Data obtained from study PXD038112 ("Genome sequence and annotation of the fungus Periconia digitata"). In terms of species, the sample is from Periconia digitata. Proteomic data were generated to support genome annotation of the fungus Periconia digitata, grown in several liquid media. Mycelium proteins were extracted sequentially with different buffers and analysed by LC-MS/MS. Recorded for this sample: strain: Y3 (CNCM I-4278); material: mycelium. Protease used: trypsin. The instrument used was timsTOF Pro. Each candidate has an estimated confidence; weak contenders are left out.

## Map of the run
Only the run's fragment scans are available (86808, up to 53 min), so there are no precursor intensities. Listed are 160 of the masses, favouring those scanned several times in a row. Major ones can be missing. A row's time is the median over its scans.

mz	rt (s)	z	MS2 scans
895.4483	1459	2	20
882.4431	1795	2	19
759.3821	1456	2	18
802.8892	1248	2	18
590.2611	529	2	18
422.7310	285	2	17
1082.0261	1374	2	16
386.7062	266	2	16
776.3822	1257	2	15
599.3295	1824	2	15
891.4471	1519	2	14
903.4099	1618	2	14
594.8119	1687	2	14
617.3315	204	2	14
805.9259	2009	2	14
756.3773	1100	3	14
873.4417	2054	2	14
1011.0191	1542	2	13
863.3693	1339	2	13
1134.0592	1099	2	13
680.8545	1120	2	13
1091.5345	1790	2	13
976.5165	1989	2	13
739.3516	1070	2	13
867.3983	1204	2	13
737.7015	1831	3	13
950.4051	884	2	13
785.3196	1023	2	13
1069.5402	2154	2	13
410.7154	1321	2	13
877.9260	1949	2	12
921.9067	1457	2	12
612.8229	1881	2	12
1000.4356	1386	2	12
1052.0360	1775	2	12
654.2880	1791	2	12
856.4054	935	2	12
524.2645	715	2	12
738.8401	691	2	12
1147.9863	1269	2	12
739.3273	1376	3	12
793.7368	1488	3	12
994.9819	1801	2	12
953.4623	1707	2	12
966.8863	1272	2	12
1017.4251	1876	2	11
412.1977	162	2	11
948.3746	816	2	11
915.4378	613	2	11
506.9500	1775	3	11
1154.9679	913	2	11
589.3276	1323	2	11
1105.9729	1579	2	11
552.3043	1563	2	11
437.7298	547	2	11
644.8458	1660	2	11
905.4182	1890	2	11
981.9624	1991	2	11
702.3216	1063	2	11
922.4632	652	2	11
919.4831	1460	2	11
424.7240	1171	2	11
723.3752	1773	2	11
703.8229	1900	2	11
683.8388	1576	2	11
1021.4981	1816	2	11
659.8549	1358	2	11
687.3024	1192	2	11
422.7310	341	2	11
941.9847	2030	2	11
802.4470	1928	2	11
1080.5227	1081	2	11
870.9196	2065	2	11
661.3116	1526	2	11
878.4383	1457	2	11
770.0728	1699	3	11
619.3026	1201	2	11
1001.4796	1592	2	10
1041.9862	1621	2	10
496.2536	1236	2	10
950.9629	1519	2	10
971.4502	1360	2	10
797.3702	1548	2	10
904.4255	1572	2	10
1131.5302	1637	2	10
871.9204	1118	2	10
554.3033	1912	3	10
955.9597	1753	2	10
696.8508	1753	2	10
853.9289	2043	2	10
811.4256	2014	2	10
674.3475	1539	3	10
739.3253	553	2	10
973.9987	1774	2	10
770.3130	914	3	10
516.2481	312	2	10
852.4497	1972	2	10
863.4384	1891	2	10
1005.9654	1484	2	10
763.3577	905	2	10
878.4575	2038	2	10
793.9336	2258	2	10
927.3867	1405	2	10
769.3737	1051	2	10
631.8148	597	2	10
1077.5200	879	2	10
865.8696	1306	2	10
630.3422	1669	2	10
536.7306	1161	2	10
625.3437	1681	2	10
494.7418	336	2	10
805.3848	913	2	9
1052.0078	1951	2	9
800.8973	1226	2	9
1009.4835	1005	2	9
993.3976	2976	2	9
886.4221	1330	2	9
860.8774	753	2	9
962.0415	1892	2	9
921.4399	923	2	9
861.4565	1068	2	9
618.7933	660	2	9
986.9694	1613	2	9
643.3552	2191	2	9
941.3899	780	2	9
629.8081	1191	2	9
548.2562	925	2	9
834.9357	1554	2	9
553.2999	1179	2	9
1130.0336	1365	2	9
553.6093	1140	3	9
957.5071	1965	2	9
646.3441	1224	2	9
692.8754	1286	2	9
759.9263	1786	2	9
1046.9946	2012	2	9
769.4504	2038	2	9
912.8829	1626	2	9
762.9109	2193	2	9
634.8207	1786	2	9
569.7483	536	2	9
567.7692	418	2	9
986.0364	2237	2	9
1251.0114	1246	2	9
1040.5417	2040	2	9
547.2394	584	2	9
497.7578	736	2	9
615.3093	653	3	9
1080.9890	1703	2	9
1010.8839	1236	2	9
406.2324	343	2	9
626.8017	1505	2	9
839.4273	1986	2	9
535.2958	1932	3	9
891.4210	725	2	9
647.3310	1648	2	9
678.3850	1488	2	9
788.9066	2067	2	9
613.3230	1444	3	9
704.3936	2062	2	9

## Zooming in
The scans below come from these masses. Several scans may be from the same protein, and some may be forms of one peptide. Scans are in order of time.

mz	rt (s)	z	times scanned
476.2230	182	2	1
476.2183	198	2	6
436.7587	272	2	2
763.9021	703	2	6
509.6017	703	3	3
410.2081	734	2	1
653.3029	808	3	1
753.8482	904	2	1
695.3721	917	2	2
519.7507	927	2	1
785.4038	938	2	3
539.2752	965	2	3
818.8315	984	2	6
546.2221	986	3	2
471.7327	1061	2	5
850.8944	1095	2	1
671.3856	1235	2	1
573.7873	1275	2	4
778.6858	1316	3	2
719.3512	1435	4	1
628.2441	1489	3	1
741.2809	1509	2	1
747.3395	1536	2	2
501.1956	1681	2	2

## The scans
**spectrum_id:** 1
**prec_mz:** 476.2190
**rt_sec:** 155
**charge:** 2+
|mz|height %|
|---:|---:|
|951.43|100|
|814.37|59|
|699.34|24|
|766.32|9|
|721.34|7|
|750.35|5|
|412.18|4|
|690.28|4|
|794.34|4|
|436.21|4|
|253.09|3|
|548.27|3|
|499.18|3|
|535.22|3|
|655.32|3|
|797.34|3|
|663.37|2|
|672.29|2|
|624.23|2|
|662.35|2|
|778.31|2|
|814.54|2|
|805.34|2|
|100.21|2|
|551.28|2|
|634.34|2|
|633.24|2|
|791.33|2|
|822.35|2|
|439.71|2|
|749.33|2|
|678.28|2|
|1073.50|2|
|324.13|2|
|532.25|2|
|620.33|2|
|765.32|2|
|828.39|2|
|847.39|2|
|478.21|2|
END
Matched peaks: no ion series assigned
Interpretation: unknown

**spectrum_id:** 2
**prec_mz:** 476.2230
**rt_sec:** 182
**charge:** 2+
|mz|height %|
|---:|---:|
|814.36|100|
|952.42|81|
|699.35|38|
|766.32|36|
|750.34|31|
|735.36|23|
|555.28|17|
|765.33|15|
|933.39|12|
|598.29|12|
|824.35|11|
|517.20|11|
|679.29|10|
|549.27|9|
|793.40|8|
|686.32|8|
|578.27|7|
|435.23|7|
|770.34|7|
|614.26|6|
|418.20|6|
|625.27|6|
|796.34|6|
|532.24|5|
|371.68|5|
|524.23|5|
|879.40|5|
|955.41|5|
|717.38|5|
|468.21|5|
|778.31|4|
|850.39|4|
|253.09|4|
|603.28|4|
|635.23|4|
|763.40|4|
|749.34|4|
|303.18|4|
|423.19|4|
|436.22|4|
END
Matched peaks: y3 +PYR = 435.23; y4 +Y = 598.29; y5 +T = 699.35; y6 +D = 814.36; b2 +HD = 253.09; b4 +TY = 517.20; b5 +P = 614.26; y3-NH3 = 418.20
Interpretation: HDTYPYR - 85%

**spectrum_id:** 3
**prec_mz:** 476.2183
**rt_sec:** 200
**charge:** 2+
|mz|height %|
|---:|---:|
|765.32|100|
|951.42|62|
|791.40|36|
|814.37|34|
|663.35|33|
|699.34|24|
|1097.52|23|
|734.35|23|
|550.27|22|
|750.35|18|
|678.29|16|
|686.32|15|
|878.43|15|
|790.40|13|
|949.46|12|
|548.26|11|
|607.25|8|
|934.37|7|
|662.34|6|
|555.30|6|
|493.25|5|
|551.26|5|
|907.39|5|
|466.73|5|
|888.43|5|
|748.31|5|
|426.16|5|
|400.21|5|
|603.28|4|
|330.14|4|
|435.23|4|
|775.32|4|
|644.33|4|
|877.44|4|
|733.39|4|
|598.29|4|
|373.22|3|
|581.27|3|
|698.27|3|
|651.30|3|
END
Same precursor as scan 2 and at about the same time. The peaks in common include scan 2's y3, y4, y5 and y6.
Matched peaks: y3 +PYR = 435.23; y4 +Y = 598.29; y5 +T = 699.34; y6 +D = 814.37; y4-NH3 = 581.27
Interpretation: HDTYPYR - 80%

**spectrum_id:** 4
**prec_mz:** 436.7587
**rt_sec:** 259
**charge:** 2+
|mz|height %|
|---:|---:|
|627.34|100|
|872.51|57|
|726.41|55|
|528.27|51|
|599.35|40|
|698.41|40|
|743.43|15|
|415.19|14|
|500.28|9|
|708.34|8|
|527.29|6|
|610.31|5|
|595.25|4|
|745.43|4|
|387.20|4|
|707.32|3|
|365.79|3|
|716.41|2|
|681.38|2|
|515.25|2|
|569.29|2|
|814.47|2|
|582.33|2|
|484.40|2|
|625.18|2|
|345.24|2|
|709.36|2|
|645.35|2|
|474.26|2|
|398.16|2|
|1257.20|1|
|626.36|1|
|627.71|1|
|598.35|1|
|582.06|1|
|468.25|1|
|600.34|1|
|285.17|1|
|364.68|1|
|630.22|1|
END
Matched peaks: y3 +VVK = 345.24; y6 +EEI = 716.41; b3 +REE = 415.19; b4 +I = 528.27; b5 +V = 627.34; b6 +V = 726.41; b3-NH3 = 398.16; b5-NH3 = 610.31; a3 = 387.20; a4 = 500.28; a5 = 599.35; a6 = 698.41; precursor = 872.51
Interpretation: REEIVVK - 75%

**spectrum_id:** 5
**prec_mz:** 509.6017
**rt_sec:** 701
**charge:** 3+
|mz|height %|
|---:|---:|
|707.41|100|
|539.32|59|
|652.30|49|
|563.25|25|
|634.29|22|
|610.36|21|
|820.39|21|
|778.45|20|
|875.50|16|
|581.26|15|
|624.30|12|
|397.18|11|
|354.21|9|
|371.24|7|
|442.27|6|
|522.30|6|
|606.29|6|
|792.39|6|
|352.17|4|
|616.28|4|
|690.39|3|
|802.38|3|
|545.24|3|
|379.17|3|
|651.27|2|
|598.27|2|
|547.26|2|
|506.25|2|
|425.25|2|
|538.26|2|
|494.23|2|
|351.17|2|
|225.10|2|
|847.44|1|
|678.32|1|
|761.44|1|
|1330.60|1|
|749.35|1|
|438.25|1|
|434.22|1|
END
Matched peaks: y3 +PVR = 371.24; y4 +A = 442.27; y5 +P = 539.32; y6 +A = 610.36; y7 +P = 707.41; y7 2+ = 354.21; y8 +A = 778.45; y9 +P = 875.50; y9 2+ = 438.25; b2 +HS = 225.10; b4 +TA = 397.18; b5 +P = 494.23; b6 +S = 581.26; b7 +A = 652.30; b8 +P = 749.35; b9 +A = 820.39; y4-NH3 = 425.25; y5-NH3 = 522.30; y7-NH3 = 690.39; b4-H2O = 379.17; b6-H2O = 563.25; b7-H2O = 634.29; b9-H2O = 802.38; a7 = 624.30; a9 = 792.39
Interpretation: HSTAPSAPAPAPAPVR - 99%

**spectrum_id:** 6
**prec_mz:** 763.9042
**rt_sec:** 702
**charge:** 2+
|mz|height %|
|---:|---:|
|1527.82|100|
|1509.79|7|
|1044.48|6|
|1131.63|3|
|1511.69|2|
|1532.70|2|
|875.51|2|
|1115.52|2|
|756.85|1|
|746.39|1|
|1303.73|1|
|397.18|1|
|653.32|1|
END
Matched peaks: y9 = 875.51; b4 = 397.18
Interpretation: HSTAPSAPAPAPAPVR - 60%

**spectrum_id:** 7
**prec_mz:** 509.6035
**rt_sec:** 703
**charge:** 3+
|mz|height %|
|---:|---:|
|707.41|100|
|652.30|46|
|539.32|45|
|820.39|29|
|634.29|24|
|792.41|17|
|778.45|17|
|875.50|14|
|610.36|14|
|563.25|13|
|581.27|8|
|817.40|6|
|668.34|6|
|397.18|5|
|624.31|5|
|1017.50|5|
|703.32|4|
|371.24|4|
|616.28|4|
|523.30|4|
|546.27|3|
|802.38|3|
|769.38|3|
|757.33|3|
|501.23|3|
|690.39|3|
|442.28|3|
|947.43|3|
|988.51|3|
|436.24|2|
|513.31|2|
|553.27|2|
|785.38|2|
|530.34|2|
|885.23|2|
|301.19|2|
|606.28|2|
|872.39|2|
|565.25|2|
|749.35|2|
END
Same precursor as scan 5 and at about the same time. Shared peaks include scan 5's b9, y3, y4, y5, y6, y7, y8 and y9.
Matched peaks: y3 +PVR = 371.24; y4 +A = 442.28; y5 +P = 539.32; y6 +A = 610.36; y7 +P = 707.41; y8 +A = 778.45; y9 +P = 875.50; b4 = 397.18; b6 +PS = 581.27; b7 +A = 652.30; b8 +P = 749.35; b9 +A = 820.39; y7-NH3 = 690.39; b6-H2O = 563.25; b7-H2O = 634.29; b9-H2O = 802.38; a6 = 553.27; a7 = 624.31
Interpretation: HSTAPSAPAPAPAPVR - 99%

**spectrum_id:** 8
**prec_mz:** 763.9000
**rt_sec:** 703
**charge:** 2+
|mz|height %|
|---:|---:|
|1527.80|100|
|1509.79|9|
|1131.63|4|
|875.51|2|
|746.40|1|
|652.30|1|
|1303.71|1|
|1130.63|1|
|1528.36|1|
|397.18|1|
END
The same neutral mass as scan 5, at another charge and at about the same time. Shared peaks include that scan's b4, b7 and y9.
Matched peaks: y9 = 875.51; y12 +PSA = 1130.63; b4 = 397.18; b7 +PSA = 652.30
Interpretation: HSTAPSAPAPAPAPVR - 60%

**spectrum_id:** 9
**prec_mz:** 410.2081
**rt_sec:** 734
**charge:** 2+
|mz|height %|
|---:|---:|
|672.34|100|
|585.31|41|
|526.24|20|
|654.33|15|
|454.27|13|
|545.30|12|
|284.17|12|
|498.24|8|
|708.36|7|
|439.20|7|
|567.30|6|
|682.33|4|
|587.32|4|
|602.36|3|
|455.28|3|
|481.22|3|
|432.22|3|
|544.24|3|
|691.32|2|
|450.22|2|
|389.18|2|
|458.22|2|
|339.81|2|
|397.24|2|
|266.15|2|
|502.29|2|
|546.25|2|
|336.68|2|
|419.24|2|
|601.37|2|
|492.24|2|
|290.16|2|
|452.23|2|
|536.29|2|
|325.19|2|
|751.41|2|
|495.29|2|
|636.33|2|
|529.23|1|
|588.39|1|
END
Matched peaks: y2 +HK = 284.17; y4 +GL = 454.27; y5 +M = 585.31; y6 +S = 672.34; y6 2+ = 336.68; y6-H2O = 654.33; int(SMGL) = 389.18
Interpretation: FSMGLHK - 80%

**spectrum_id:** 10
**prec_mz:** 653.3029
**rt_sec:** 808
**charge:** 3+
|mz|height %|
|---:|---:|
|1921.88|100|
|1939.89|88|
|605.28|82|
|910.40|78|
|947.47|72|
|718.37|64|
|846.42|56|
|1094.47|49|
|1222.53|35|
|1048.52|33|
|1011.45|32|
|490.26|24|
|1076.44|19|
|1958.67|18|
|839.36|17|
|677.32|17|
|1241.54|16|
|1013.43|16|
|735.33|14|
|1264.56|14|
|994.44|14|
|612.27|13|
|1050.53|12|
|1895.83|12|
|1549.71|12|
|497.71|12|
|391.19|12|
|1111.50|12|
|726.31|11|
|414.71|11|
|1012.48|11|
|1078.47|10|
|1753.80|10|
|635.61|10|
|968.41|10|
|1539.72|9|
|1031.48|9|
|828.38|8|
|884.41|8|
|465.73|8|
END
Matched peaks: y3 +SER = 391.19; y4 +V = 490.26; y5 +D = 605.28; y6 +I = 718.37; y7 +Q = 846.42; y8 +T = 947.47; y9 +T = 1048.52; b9 = 839.36; b10 +A = 910.40; b11 +T = 1011.45; b14 2+ +TQI = 677.32; y7-H2O 2+ = 414.71; y8-NH3 2+ = 465.73; y9-NH3 = 1031.48; y17-H2O = 1753.80; b11-NH3 2+ = 497.71; b12-H2O = 1094.47; b13-H2O = 1222.53; b13-NH3 2+ = 612.27; b15-NH3 2+ = 726.31; b16-H2O = 1549.71
Interpretation: SVHGASADNATTQIDVSER - 90%

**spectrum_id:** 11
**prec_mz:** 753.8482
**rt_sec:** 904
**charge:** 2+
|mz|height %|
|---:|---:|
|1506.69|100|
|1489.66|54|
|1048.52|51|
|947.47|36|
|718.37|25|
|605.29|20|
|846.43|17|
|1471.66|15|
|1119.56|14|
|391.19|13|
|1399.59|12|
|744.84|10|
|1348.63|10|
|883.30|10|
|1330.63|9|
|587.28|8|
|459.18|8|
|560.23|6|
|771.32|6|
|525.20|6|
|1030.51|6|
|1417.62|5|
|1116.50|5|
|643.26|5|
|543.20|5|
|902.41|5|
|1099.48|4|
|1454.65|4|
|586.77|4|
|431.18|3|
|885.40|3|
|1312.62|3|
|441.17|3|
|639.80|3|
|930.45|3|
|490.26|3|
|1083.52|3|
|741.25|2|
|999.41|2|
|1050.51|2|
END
Compared with scan 10, this peptide measures about 451.21 Da lighter. Recurring here: scan 10's y3, y4, y5, y6, y7, y8 and y9. Moved by the same mass: scan 10's b11 to 560.23 (b6 here).
Matched peaks: y3 +SER = 391.19; y4 +V = 490.26; y5 +D = 605.29; y6 +I = 718.37; y7 +Q = 846.43; y8 +T = 947.47; y9 +T = 1048.52; y10 +A = 1119.56; y12 +DN = 1348.63; b5 = 459.18; b6 +T = 560.23; b9 +TQI = 902.41; b11 +DV = 1116.50; y5-H2O = 587.28; y8-NH3 = 930.45; y9-H2O = 1030.51; y12-H2O = 1330.63; b5-H2O = 441.17; b6-NH3 = 543.20; b7-H2O = 643.26; b8-H2O = 771.32; b9-NH3 = 885.40; b11-NH3 = 1099.48; a5 = 431.18; precursor-H2O 2+ = 744.84; precursor = 1506.69
Interpretation: SADNATTQIDVSER - 99%

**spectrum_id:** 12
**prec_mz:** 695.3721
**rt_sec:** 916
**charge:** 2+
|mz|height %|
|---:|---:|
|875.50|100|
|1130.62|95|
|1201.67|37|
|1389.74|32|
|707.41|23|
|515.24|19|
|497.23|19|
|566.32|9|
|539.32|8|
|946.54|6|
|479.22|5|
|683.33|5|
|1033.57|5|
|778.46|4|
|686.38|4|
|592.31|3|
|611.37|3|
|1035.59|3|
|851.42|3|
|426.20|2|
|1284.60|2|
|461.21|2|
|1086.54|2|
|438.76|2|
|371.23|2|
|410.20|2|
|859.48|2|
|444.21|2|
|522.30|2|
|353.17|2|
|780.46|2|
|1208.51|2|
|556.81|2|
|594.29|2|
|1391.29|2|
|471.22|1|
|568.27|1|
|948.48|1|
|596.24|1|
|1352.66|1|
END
Relative to scan 5, this peptide measures about 137.05 Da lighter. Recurring here: that scan's y3, y5, y7, y8 and y9. Moved by the same mass: scan 5's b6 to 444.21 (b5 here), b7 to 515.24 (b6 here), b9 to 683.33 (b8 here).
Matched peaks: y3 +PVR = 371.23; y5 +PA = 539.32; y7 +PA = 707.41; y8 +A = 778.46; y9 +P = 875.50; y10 +A = 946.54; y11 +S = 1033.57; y12 +P = 1130.62; y13 +A = 1201.67; b5 = 444.21; b6 +A = 515.24; b8 +PA = 683.33; b10 +PA = 851.42; b11 +P = 948.48; y5-NH3 = 522.30; y12-H2O 2+ = 556.81; b5-H2O = 426.20; b6-H2O = 497.23; b7-H2O = 594.29; precursor-H2O 2+ = 686.38; precursor = 1389.74
Interpretation: STAPSAPAPAPAPVR - 99%

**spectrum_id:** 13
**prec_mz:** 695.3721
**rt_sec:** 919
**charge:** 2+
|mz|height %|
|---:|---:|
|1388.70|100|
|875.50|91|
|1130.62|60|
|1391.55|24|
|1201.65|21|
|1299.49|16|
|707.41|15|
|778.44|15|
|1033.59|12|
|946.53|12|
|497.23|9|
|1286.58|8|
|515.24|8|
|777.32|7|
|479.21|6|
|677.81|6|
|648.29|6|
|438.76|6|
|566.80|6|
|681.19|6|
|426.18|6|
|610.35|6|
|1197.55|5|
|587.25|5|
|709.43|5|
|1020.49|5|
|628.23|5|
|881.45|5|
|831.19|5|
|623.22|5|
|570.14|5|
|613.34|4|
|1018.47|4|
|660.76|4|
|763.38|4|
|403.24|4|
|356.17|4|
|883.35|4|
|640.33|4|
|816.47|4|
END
The same precursor as scan 12 and at about the same time. Shared peaks include that scan's b6, y7, y8, y9, y10, y11, y12 and y13.
Matched peaks: y6 = 610.35; y7 +P = 707.41; y8 +A = 778.44; y9 +P = 875.50; y10 +A = 946.53; y11 +S = 1033.59; y12 +P = 1130.62; y13 +A = 1201.65; b6 = 515.24; b6-H2O = 497.23
Interpretation: STAPSAPAPAPAPVR - 90%

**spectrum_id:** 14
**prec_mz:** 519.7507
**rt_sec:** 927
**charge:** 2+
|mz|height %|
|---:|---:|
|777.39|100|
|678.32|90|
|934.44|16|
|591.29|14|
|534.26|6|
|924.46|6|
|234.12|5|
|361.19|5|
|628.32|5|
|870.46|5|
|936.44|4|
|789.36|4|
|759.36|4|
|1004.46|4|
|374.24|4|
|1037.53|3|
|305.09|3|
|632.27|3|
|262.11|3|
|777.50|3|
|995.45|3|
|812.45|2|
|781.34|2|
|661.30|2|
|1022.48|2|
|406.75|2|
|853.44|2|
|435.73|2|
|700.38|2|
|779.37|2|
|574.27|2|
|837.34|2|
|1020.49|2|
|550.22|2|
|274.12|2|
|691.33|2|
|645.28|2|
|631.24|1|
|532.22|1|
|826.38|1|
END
Matched peaks: y3 +LNK = 374.24; y4 +C[Carbamidomethyl] = 534.26; y5 +G = 591.29; y6 +S = 678.32; y7 +V = 777.39; y8 +F = 924.46; b3 +NFV = 361.19; y5-NH3 = 574.27; y6-NH3 = 661.30; a2 = 234.12
Interpretation: NFVSGC[Carbamidomethyl]LNK - 99%

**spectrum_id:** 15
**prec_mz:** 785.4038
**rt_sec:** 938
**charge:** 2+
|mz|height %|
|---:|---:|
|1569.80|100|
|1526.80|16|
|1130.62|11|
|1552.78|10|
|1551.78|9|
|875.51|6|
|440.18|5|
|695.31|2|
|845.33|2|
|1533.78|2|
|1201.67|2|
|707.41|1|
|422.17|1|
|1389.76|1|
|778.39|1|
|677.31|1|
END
Matched peaks: y7 = 707.41; y9 +PA = 875.51; y12 +PSA = 1130.62; y13 +A = 1201.67; b4 = 440.18; b7 +PSA = 695.31; b4-H2O = 422.17; precursor = 1569.80
Interpretation: [Carbamyl]-HSTAPSAPAPAPAPVR - 35%

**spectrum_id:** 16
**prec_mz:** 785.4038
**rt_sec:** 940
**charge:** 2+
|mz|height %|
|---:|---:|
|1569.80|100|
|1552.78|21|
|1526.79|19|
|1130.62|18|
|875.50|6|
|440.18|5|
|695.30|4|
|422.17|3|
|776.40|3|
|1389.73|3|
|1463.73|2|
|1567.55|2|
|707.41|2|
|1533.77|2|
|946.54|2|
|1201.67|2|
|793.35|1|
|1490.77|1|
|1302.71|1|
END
Matched peaks: y7 = 707.41; y9 +PA = 875.50; y10 +A = 946.54; y12 +PS = 1130.62; y14 +TA = 1302.71; y15 +S = 1389.73; b4 = 440.18; b7 +PSA = 695.30; b4-H2O = 422.17; precursor-H2O 2+ = 776.40; precursor = 1569.80
Interpretation: [Carbamyl]-HSTAPSAPAPAPAPVR - 40%

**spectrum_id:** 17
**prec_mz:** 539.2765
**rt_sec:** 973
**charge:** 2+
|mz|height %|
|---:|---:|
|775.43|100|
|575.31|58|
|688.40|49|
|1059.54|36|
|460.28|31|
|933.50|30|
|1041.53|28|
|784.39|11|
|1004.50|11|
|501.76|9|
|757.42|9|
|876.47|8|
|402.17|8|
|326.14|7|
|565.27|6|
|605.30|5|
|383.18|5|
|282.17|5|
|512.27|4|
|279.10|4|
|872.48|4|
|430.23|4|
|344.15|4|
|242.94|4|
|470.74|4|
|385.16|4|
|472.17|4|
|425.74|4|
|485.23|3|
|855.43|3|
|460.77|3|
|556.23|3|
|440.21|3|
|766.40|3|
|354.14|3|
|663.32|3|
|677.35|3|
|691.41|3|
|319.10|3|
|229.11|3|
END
Matched peaks: y4 = 460.28; y5 +D = 575.31; y6 +L = 688.40; y7 +S = 775.43; y8 +T = 876.47; y9 +G = 933.50; y7-H2O = 757.42; y8-NH3 2+ = 430.23; y10-H2O 2+ = 501.76; b6-H2O = 485.23
Interpretation: GSGTSLDATLR - 99%

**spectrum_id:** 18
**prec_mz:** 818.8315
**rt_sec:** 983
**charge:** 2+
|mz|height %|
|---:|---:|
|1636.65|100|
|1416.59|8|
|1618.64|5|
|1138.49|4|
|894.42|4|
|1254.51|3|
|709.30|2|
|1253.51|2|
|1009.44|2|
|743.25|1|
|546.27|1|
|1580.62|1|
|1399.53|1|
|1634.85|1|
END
Matched peaks: y4 = 546.27; y7 +GQY = 894.42; y8 +D = 1009.44; y9 +E = 1138.49; y10 +D = 1253.51; y11 +Y = 1416.59; b6 = 743.25; y11-NH3 = 1399.53; precursor = 1636.65; y10 isotope = 1254.51
Interpretation: GYYDEDGQYHSFR - 99%

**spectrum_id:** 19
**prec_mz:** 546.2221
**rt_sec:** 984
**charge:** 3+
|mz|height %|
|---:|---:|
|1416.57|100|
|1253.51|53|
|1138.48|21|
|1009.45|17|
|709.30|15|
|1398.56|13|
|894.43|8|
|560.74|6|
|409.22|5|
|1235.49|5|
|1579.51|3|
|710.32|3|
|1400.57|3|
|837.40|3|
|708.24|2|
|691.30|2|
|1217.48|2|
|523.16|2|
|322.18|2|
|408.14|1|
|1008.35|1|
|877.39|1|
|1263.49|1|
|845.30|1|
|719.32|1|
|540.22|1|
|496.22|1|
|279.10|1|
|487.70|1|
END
Same neutral mass as scan 18, in a different charge state and at about the same time. The peaks in common include that scan's y8, y9, y10 and y11.
Matched peaks: y2 +FR = 322.18; y3 +S = 409.22; y6 +QYH = 837.40; y8 +DG = 1009.45; y9 +E = 1138.48; y10 +D = 1253.51; y11 +Y = 1416.57; y7-NH3 = 877.39; y8-H2O 2+ = 496.22; y9-H2O 2+ = 560.74; y10-H2O = 1235.49; y11-H2O = 1398.56; precursor-H2O 3+ = 540.22; int(YD) = 279.10; int(YDE) = 408.14; int(YDED) = 523.16
Interpretation: GYYDEDGQYHSFR - 99%

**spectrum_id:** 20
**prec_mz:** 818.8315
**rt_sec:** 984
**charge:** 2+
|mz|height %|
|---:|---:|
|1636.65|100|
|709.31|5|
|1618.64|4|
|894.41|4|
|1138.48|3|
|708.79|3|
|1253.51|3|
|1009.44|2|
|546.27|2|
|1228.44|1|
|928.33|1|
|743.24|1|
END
The same precursor as scan 18 and at about the same time. Recurring here: that scan's b6, y4, y7, y8, y9 and y10.
Matched peaks: y4 = 546.27; y7 +GQY = 894.41; y8 +D = 1009.44; y9 +E = 1138.48; y10 +D = 1253.51; y11 2+ +Y = 708.79; b6 = 743.24; b8 +GQ = 928.33; b10 +YH = 1228.44; precursor = 1636.65
Interpretation: GYYDEDGQYHSFR - 99%

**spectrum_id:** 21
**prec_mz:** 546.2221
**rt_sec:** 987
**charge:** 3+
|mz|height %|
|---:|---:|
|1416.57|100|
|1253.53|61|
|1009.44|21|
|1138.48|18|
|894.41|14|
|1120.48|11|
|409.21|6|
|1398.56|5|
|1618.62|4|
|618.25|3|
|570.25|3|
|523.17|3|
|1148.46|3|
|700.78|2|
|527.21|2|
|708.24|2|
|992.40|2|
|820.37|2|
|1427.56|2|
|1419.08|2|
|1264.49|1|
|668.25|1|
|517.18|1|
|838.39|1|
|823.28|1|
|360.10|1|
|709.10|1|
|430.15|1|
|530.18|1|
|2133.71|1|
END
Same precursor as scan 19 and at about the same time. The peaks in common include scan 19's y3, y8, y9 and y11.
Matched peaks: y3 +SFR = 409.21; y7 = 894.41; y8 +D = 1009.44; y9 +E = 1138.48; y11 +YD = 1416.57; y6-NH3 = 820.37; y8-NH3 = 992.40; y9-H2O = 1120.48; y10-H2O 2+ = 618.25; y11-H2O = 1398.56; int(DED) = 360.10; int(EDGQ) = 430.15
Interpretation: GYYDEDGQYHSFR - 99%

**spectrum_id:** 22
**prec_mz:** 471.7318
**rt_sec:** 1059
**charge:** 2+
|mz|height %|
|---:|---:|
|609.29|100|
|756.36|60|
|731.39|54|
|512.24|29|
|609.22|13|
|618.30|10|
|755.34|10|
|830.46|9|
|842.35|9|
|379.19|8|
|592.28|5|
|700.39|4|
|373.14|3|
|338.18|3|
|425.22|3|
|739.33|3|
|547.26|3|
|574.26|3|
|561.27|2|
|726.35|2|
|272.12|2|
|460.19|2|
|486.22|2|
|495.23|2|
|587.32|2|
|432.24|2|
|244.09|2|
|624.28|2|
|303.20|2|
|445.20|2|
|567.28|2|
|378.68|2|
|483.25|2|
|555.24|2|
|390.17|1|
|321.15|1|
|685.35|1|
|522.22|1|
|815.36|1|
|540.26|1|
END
Matched peaks: y2 +YR = 338.18; y3 +S = 425.22; y4 +S = 512.24; y5 +P = 609.29; y6 +F = 756.36; y6 2+ = 378.68; y2-NH3 = 321.15; y4-NH3 = 495.23; y5-NH3 = 592.28; y6-NH3 = 739.33; int(PSS) = 272.12
Interpretation: SVFPSSYR - 99%

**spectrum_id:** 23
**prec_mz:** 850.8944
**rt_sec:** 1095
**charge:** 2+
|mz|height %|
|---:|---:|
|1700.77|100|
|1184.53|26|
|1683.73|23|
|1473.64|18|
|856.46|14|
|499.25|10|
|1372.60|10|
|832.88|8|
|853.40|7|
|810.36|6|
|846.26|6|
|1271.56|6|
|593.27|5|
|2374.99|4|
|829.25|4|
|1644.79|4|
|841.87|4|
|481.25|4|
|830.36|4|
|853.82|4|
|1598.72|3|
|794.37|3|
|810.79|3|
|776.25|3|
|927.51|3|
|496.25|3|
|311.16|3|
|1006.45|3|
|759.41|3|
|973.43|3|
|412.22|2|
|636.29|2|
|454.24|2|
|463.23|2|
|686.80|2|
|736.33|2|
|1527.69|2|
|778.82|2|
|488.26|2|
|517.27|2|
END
Matched peaks: y4 = 496.25; y7 +DQA = 810.36; y8 +Y = 973.43; y10 +PN = 1184.53; y11 +S = 1271.56; y11 2+ = 636.29; y12 +T = 1372.60; y12 2+ = 686.80; y13 +T = 1473.64; b9 = 1006.45; b4-H2O = 412.22; b5-H2O = 499.25; precursor-H2O 2+ = 841.87; precursor = 1700.77
Interpretation: NLTTSPNYDQASAYR - 99%

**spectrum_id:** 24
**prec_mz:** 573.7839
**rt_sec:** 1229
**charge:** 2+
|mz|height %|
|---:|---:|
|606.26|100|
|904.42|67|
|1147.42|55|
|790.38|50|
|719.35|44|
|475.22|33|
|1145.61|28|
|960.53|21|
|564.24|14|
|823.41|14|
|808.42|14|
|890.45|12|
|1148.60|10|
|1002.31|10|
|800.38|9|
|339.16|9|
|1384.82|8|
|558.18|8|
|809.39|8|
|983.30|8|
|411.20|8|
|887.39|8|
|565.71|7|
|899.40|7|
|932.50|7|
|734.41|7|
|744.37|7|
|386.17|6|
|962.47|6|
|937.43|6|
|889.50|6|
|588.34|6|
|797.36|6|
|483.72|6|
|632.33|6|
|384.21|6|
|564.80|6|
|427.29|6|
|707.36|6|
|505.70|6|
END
Matched peaks: y4 = 475.22; y5 +M = 606.26; y6 +L = 719.35; y7 +A = 790.38; y8 +N = 904.42; y8-NH3 = 887.39
Interpretation: ELNALMANDR - 90%

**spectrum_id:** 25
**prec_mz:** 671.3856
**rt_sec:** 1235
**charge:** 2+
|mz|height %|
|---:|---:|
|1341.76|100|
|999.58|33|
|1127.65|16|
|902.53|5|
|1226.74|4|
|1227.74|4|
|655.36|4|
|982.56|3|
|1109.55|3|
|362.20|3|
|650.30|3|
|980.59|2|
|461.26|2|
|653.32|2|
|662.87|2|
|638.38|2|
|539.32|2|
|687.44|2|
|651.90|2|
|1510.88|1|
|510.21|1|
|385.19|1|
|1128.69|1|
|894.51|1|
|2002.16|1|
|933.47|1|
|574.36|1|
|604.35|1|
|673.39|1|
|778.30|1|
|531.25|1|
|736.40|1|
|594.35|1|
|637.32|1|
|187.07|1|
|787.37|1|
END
Matched peaks: y3 +NTK = 362.20; y5 +LV = 574.36; y6 +I = 687.44; y8 +TN = 902.53; y9 +P = 999.58; y11 +VK = 1226.74; b9 = 980.59; y9-NH3 = 982.56; b6-H2O = 637.32; precursor-NH3 2+ = 662.87; int(PTNIL) = 539.32; int(PTNILV) = 638.38; y11 isotope = 1227.74
Interpretation: DVKPTNILVNTK - 99%

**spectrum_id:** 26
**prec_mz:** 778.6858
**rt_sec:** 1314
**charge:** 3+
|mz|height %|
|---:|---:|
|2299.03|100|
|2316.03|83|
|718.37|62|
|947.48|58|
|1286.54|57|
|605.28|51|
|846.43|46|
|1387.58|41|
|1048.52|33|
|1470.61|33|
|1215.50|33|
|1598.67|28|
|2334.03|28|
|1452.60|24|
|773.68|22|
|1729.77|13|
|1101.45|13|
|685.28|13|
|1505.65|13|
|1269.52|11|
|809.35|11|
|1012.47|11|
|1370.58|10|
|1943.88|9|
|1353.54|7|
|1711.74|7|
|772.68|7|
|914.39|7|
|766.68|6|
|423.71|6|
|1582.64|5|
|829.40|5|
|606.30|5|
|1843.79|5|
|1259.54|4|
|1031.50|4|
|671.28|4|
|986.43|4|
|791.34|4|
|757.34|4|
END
Compared with scan 10, the neutral mass is about 376.15 Da heavier. Shared peaks include scan 10's y5, y6, y7, y8 and y9. Moved by the same mass: scan 10's b9 to 1215.50 (b12 here), b10 to 1286.54 (b13 here), b11 to 1387.58 (b14 here).
Matched peaks: y5 = 605.28; y6 +I = 718.37; y7 +Q = 846.43; y7 2+ = 423.71; y8 +T = 947.48; y9 +T = 1048.52; b7 = 757.34; b10 +ASA = 986.43; b11 +D = 1101.45; b12 +N = 1215.50; b13 +A = 1286.54; b14 +T = 1387.58; b17 +TQI = 1729.77; b19 +DV = 1943.88; y7-NH3 = 829.40; y9-NH3 = 1031.50; b13-NH3 = 1269.52; b15-H2O = 1470.61; b16-H2O = 1598.67; b17-H2O = 1711.74; b18-NH3 2+ = 914.39; precursor-H2O 3+ = 772.68
Interpretation: DFNSVHGASADNATTQIDVSER - 90%

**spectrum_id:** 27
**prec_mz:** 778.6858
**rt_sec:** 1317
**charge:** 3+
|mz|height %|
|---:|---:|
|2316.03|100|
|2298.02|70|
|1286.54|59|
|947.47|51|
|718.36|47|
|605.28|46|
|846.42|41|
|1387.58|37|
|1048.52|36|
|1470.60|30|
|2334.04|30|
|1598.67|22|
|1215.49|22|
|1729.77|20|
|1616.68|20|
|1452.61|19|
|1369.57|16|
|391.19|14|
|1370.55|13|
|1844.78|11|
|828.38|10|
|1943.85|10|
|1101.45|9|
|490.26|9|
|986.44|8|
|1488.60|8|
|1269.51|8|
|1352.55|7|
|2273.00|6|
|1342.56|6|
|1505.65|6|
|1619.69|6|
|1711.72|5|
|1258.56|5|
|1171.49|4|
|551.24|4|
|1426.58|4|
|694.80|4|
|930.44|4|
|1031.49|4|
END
The same precursor as scan 26 and at about the same time. Shared peaks include scan 26's b14, b17, b19, y5, y6, y7, y8 and y9.
Matched peaks: y3 +SER = 391.19; y4 +V = 490.26; y5 +D = 605.28; y6 +I = 718.36; y7 +Q = 846.42; y8 +T = 947.47; y9 +T = 1048.52; b8 = 828.38; b10 +SA = 986.44; b11 +D = 1101.45; b11 2+ = 551.24; b12 +N = 1215.49; b13 +A = 1286.54; b14 +T = 1387.58; b15 +T = 1488.60; b16 +Q = 1616.68; b17 +I = 1729.77; b18 +D = 1844.78; b19 +V = 1943.85; y8-NH3 = 930.44; y9-NH3 = 1031.49; b13-NH3 = 1269.51; b14-H2O = 1369.57; b14-NH3 = 1370.55; b15-H2O = 1470.60; b16-H2O = 1598.67; precursor = 2334.04
Interpretation: DFNSVHGASADNATTQIDVSER - 99%

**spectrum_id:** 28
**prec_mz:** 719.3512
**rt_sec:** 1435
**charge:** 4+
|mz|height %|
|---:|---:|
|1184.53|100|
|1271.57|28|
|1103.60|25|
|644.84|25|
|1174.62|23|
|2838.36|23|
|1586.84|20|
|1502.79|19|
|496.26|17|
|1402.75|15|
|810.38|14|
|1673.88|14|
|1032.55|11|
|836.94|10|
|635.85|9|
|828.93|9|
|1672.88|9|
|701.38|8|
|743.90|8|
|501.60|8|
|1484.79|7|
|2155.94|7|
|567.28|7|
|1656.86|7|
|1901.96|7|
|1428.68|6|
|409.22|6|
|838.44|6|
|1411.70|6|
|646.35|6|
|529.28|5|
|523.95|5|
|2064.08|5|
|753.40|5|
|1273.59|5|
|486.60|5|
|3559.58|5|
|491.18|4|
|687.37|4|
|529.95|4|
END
Compared with scan 23, this peptide measures about 1173.60 Da heavier. Shared peaks include scan 23's y7, y10 and y11.
Matched peaks: y3 +AYR = 409.22; y4 +S = 496.26; y5 +A = 567.28; y7 +DQ = 810.38; y10 +PNY = 1184.53; y11 +S = 1271.57; b10 = 1032.55; b11 +A = 1103.60; b12 +A = 1174.62; b13 2+ +N = 644.84; b14 2+ +L = 701.38; b15 +T = 1502.79; b15 3+ = 501.60; b19 = 1901.96; b13-H2O 2+ = 635.85; b15-H2O = 1484.79; b16-NH3 = 1586.84; b17-H2O = 1672.88; b17-NH3 = 1673.88; b17-H2O 2+ = 836.94
Interpretation: EHTRPIVGAAAANLTTSPNYDQASAYR - 99%

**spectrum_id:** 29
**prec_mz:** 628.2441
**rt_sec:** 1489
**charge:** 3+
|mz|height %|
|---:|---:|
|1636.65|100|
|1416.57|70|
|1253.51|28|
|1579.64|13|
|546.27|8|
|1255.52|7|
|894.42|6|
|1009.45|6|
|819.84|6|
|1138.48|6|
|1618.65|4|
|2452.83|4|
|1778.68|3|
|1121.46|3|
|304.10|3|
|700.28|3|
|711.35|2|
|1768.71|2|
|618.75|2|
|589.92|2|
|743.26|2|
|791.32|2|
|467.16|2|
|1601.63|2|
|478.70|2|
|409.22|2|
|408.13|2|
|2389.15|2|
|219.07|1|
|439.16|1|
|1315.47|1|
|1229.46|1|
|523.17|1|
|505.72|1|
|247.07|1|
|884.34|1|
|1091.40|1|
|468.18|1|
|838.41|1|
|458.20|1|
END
Against scan 18, the neutral mass is about 246.06 Da heavier. Recurring here: scan 18's y4, y7, y8, y9, y10 and y11.
Matched peaks: y3 +SFR = 409.22; y4 +H = 546.27; y7 +GQY = 894.42; y8 +D = 1009.45; y9 +E = 1138.48; y10 +D = 1253.51; y11 +Y = 1416.57; y12 +Y = 1579.64; y13 +G = 1636.65; y14 2+ +M = 884.34; b2 +DM = 247.07; b3 +G = 304.10; b4 +Y = 467.16; y9-NH3 = 1121.46; y10-NH3 2+ = 618.75; y11-NH3 2+ = 700.28; y13-H2O = 1618.65; a4 = 439.16; int(YDED) = 523.17
Interpretation: DMGYYDEDGQYHSFR - 99%

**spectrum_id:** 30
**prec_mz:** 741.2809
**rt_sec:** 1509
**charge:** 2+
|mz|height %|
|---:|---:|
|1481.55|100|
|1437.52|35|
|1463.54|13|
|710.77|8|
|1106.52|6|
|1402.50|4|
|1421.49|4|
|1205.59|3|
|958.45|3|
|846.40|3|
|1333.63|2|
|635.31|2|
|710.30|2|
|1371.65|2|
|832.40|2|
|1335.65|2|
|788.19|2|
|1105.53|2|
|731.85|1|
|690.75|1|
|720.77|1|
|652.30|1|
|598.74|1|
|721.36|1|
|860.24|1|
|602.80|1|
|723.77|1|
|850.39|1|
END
Matched peaks: no ion series assigned
Interpretation: unknown

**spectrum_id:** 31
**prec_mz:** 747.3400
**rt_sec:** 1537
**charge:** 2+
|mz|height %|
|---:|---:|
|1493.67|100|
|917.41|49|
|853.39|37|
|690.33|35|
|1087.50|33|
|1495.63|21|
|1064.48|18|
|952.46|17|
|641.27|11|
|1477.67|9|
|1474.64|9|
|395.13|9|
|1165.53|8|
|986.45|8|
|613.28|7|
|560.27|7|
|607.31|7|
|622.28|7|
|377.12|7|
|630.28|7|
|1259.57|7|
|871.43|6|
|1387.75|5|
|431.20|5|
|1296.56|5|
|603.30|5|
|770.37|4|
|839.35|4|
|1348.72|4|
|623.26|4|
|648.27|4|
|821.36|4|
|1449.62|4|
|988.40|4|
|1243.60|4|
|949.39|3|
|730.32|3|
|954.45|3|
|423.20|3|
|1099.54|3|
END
Matched peaks: y5 = 607.31; y6 +Y = 770.37; y7 +T = 871.43; y8 +D = 986.45; y9 +T = 1087.50; y11 +GV = 1243.60; b6 = 623.26; b9 +TYT = 988.40
Interpretation: YSGVTDTYTSFPR - 90%

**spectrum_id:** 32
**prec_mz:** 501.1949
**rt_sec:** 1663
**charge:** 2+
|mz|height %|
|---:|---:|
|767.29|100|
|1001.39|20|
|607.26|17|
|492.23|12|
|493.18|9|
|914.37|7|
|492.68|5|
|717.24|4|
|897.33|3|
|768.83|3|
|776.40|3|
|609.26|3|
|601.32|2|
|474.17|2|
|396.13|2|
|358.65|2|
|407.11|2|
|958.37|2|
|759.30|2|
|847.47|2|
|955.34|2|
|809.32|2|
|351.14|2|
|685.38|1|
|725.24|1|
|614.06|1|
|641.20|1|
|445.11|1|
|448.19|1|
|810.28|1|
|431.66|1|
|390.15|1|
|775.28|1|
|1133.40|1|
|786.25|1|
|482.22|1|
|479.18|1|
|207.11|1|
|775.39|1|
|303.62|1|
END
Matched peaks: y3 +MWR = 492.23; y4 +D = 607.26; y5 +C[Carbamidomethyl] = 767.29; y6 +F = 914.37; b5 = 641.20; y6-NH3 = 897.33; precursor-NH3 2+ = 492.68; precursor = 1001.39; int(C[Carbamidomethyl]DM) = 407.11
Interpretation: SFC[Carbamidomethyl]DMWR - 99%

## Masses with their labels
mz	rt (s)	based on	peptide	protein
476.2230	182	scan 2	HDTYPYR	Translation initiation factor 5A-like N-terminal domain-containing protein (A0A9W4UTE0)
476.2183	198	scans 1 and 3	HDTYPYR (uncertain)	Translation initiation factor 5A-like N-terminal domain-containing protein (A0A9W4UTE0), if the peptide is right
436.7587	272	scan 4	REEIVVK (uncertain)	Translation initiation factor 5A-like N-terminal domain-containing protein (A0A9W4UTE0), if the peptide is right
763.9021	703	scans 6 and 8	HSTAPSAPAPAPAPVR (uncertain)	Translation initiation factor 5A-like N-terminal domain-containing protein (A0A9W4UTE0), if the peptide is right
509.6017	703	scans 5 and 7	HSTAPSAPAPAPAPVR	Translation initiation factor 5A-like N-terminal domain-containing protein (A0A9W4UTE0)
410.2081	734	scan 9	FSMGLHK (uncertain)	Uncharacterized protein (A0A9W4XJJ1), if the peptide is right
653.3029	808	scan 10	SVHGASADNATTQIDVSER	Translation initiation factor 5A-like N-terminal domain-containing protein (A0A9W4UTE0)
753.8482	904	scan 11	SADNATTQIDVSER	Translation initiation factor 5A-like N-terminal domain-containing protein (A0A9W4UTE0)
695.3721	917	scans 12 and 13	STAPSAPAPAPAPVR	Translation initiation factor 5A-like N-terminal domain-containing protein (A0A9W4UTE0)
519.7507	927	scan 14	NFVSGC[Carbamidomethyl]LNK	mitogen-activated protein kinase kinase (A0A9W4UI90)
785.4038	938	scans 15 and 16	[Carbamyl]-HSTAPSAPAPAPAPVR (only a guess)	Translation initiation factor 5A-like N-terminal domain-containing protein (A0A9W4UTE0), if the peptide is right
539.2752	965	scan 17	GSGTSLDATLR	MHD domain-containing protein (A0A9W4XUP4)
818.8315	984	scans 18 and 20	GYYDEDGQYHSFR	Translation initiation factor 5A-like N-terminal domain-containing protein (A0A9W4UTE0)
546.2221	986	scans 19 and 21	GYYDEDGQYHSFR	Translation initiation factor 5A-like N-terminal domain-containing protein (A0A9W4UTE0)
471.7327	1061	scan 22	SVFPSSYR	Translation initiation factor 5A-like N-terminal domain-containing protein (A0A9W4UTE0)
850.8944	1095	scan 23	NLTTSPNYDQASAYR	Translation initiation factor 5A-like N-terminal domain-containing protein (A0A9W4UTE0)
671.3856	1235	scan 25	DVKPTNILVNTK	mitogen-activated protein kinase kinase (A0A9W4UI90)
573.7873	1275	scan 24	ELNALMANDR	MHD domain-containing protein (A0A9W4XUP4)
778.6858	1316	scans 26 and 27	DFNSVHGASADNATTQIDVSER	Translation initiation factor 5A-like N-terminal domain-containing protein (A0A9W4UTE0)
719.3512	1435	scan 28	EHTRPIVGAAAANLTTSPNYDQASAYR	Translation initiation factor 5A-like N-terminal domain-containing protein (A0A9W4UTE0)
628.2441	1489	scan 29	DMGYYDEDGQYHSFR	Translation initiation factor 5A-like N-terminal domain-containing protein (A0A9W4UTE0)
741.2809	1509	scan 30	no label	-
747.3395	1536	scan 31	YSGVTDTYTSFPR	Uncharacterized protein (A0A9W4XJJ1)
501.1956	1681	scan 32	SFC[Carbamidomethyl]DMWR	Uncharacterized protein (A0A9W4XJJ1)

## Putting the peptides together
- Scans 2, 5, 7, 10, 11, 12, 13, 18, 19, 20, 21, 22, 23, 26, 27, 28 and 29: 11 peptides of Translation initiation factor 5A-like N-terminal domain-containing protein (PDIGIT_LOCUS13997, A0A9W4UTE0). These scans cover residues 13-20, 176-197, 201-227, 235-241, 259-273 and 322-337 of its 519 residues. Scans 3, 4, 6, 8, 15 and 16 may belong here too.
- Scans 14 and 25: 2 peptides of mitogen-activated protein kinase kinase (PDIGIT_LOCUS9577, A0A9W4UI90). These scans cover residues 418-429 and 537-545 of its 659 residues.
- Scans 17 and 24: 2 peptides of MHD domain-containing protein (PDIGIT_LOCUS6589, A0A9W4XUP4). These scans cover residues 439-459 of its 585 residues.
- Scans 31 and 32: 2 peptides of Uncharacterized protein (PDIGIT_LOCUS3861, A0A9W4XJJ1). These scans cover residues 49-61 and 70-76 of its 197 residues. Scan 9 may belong here too.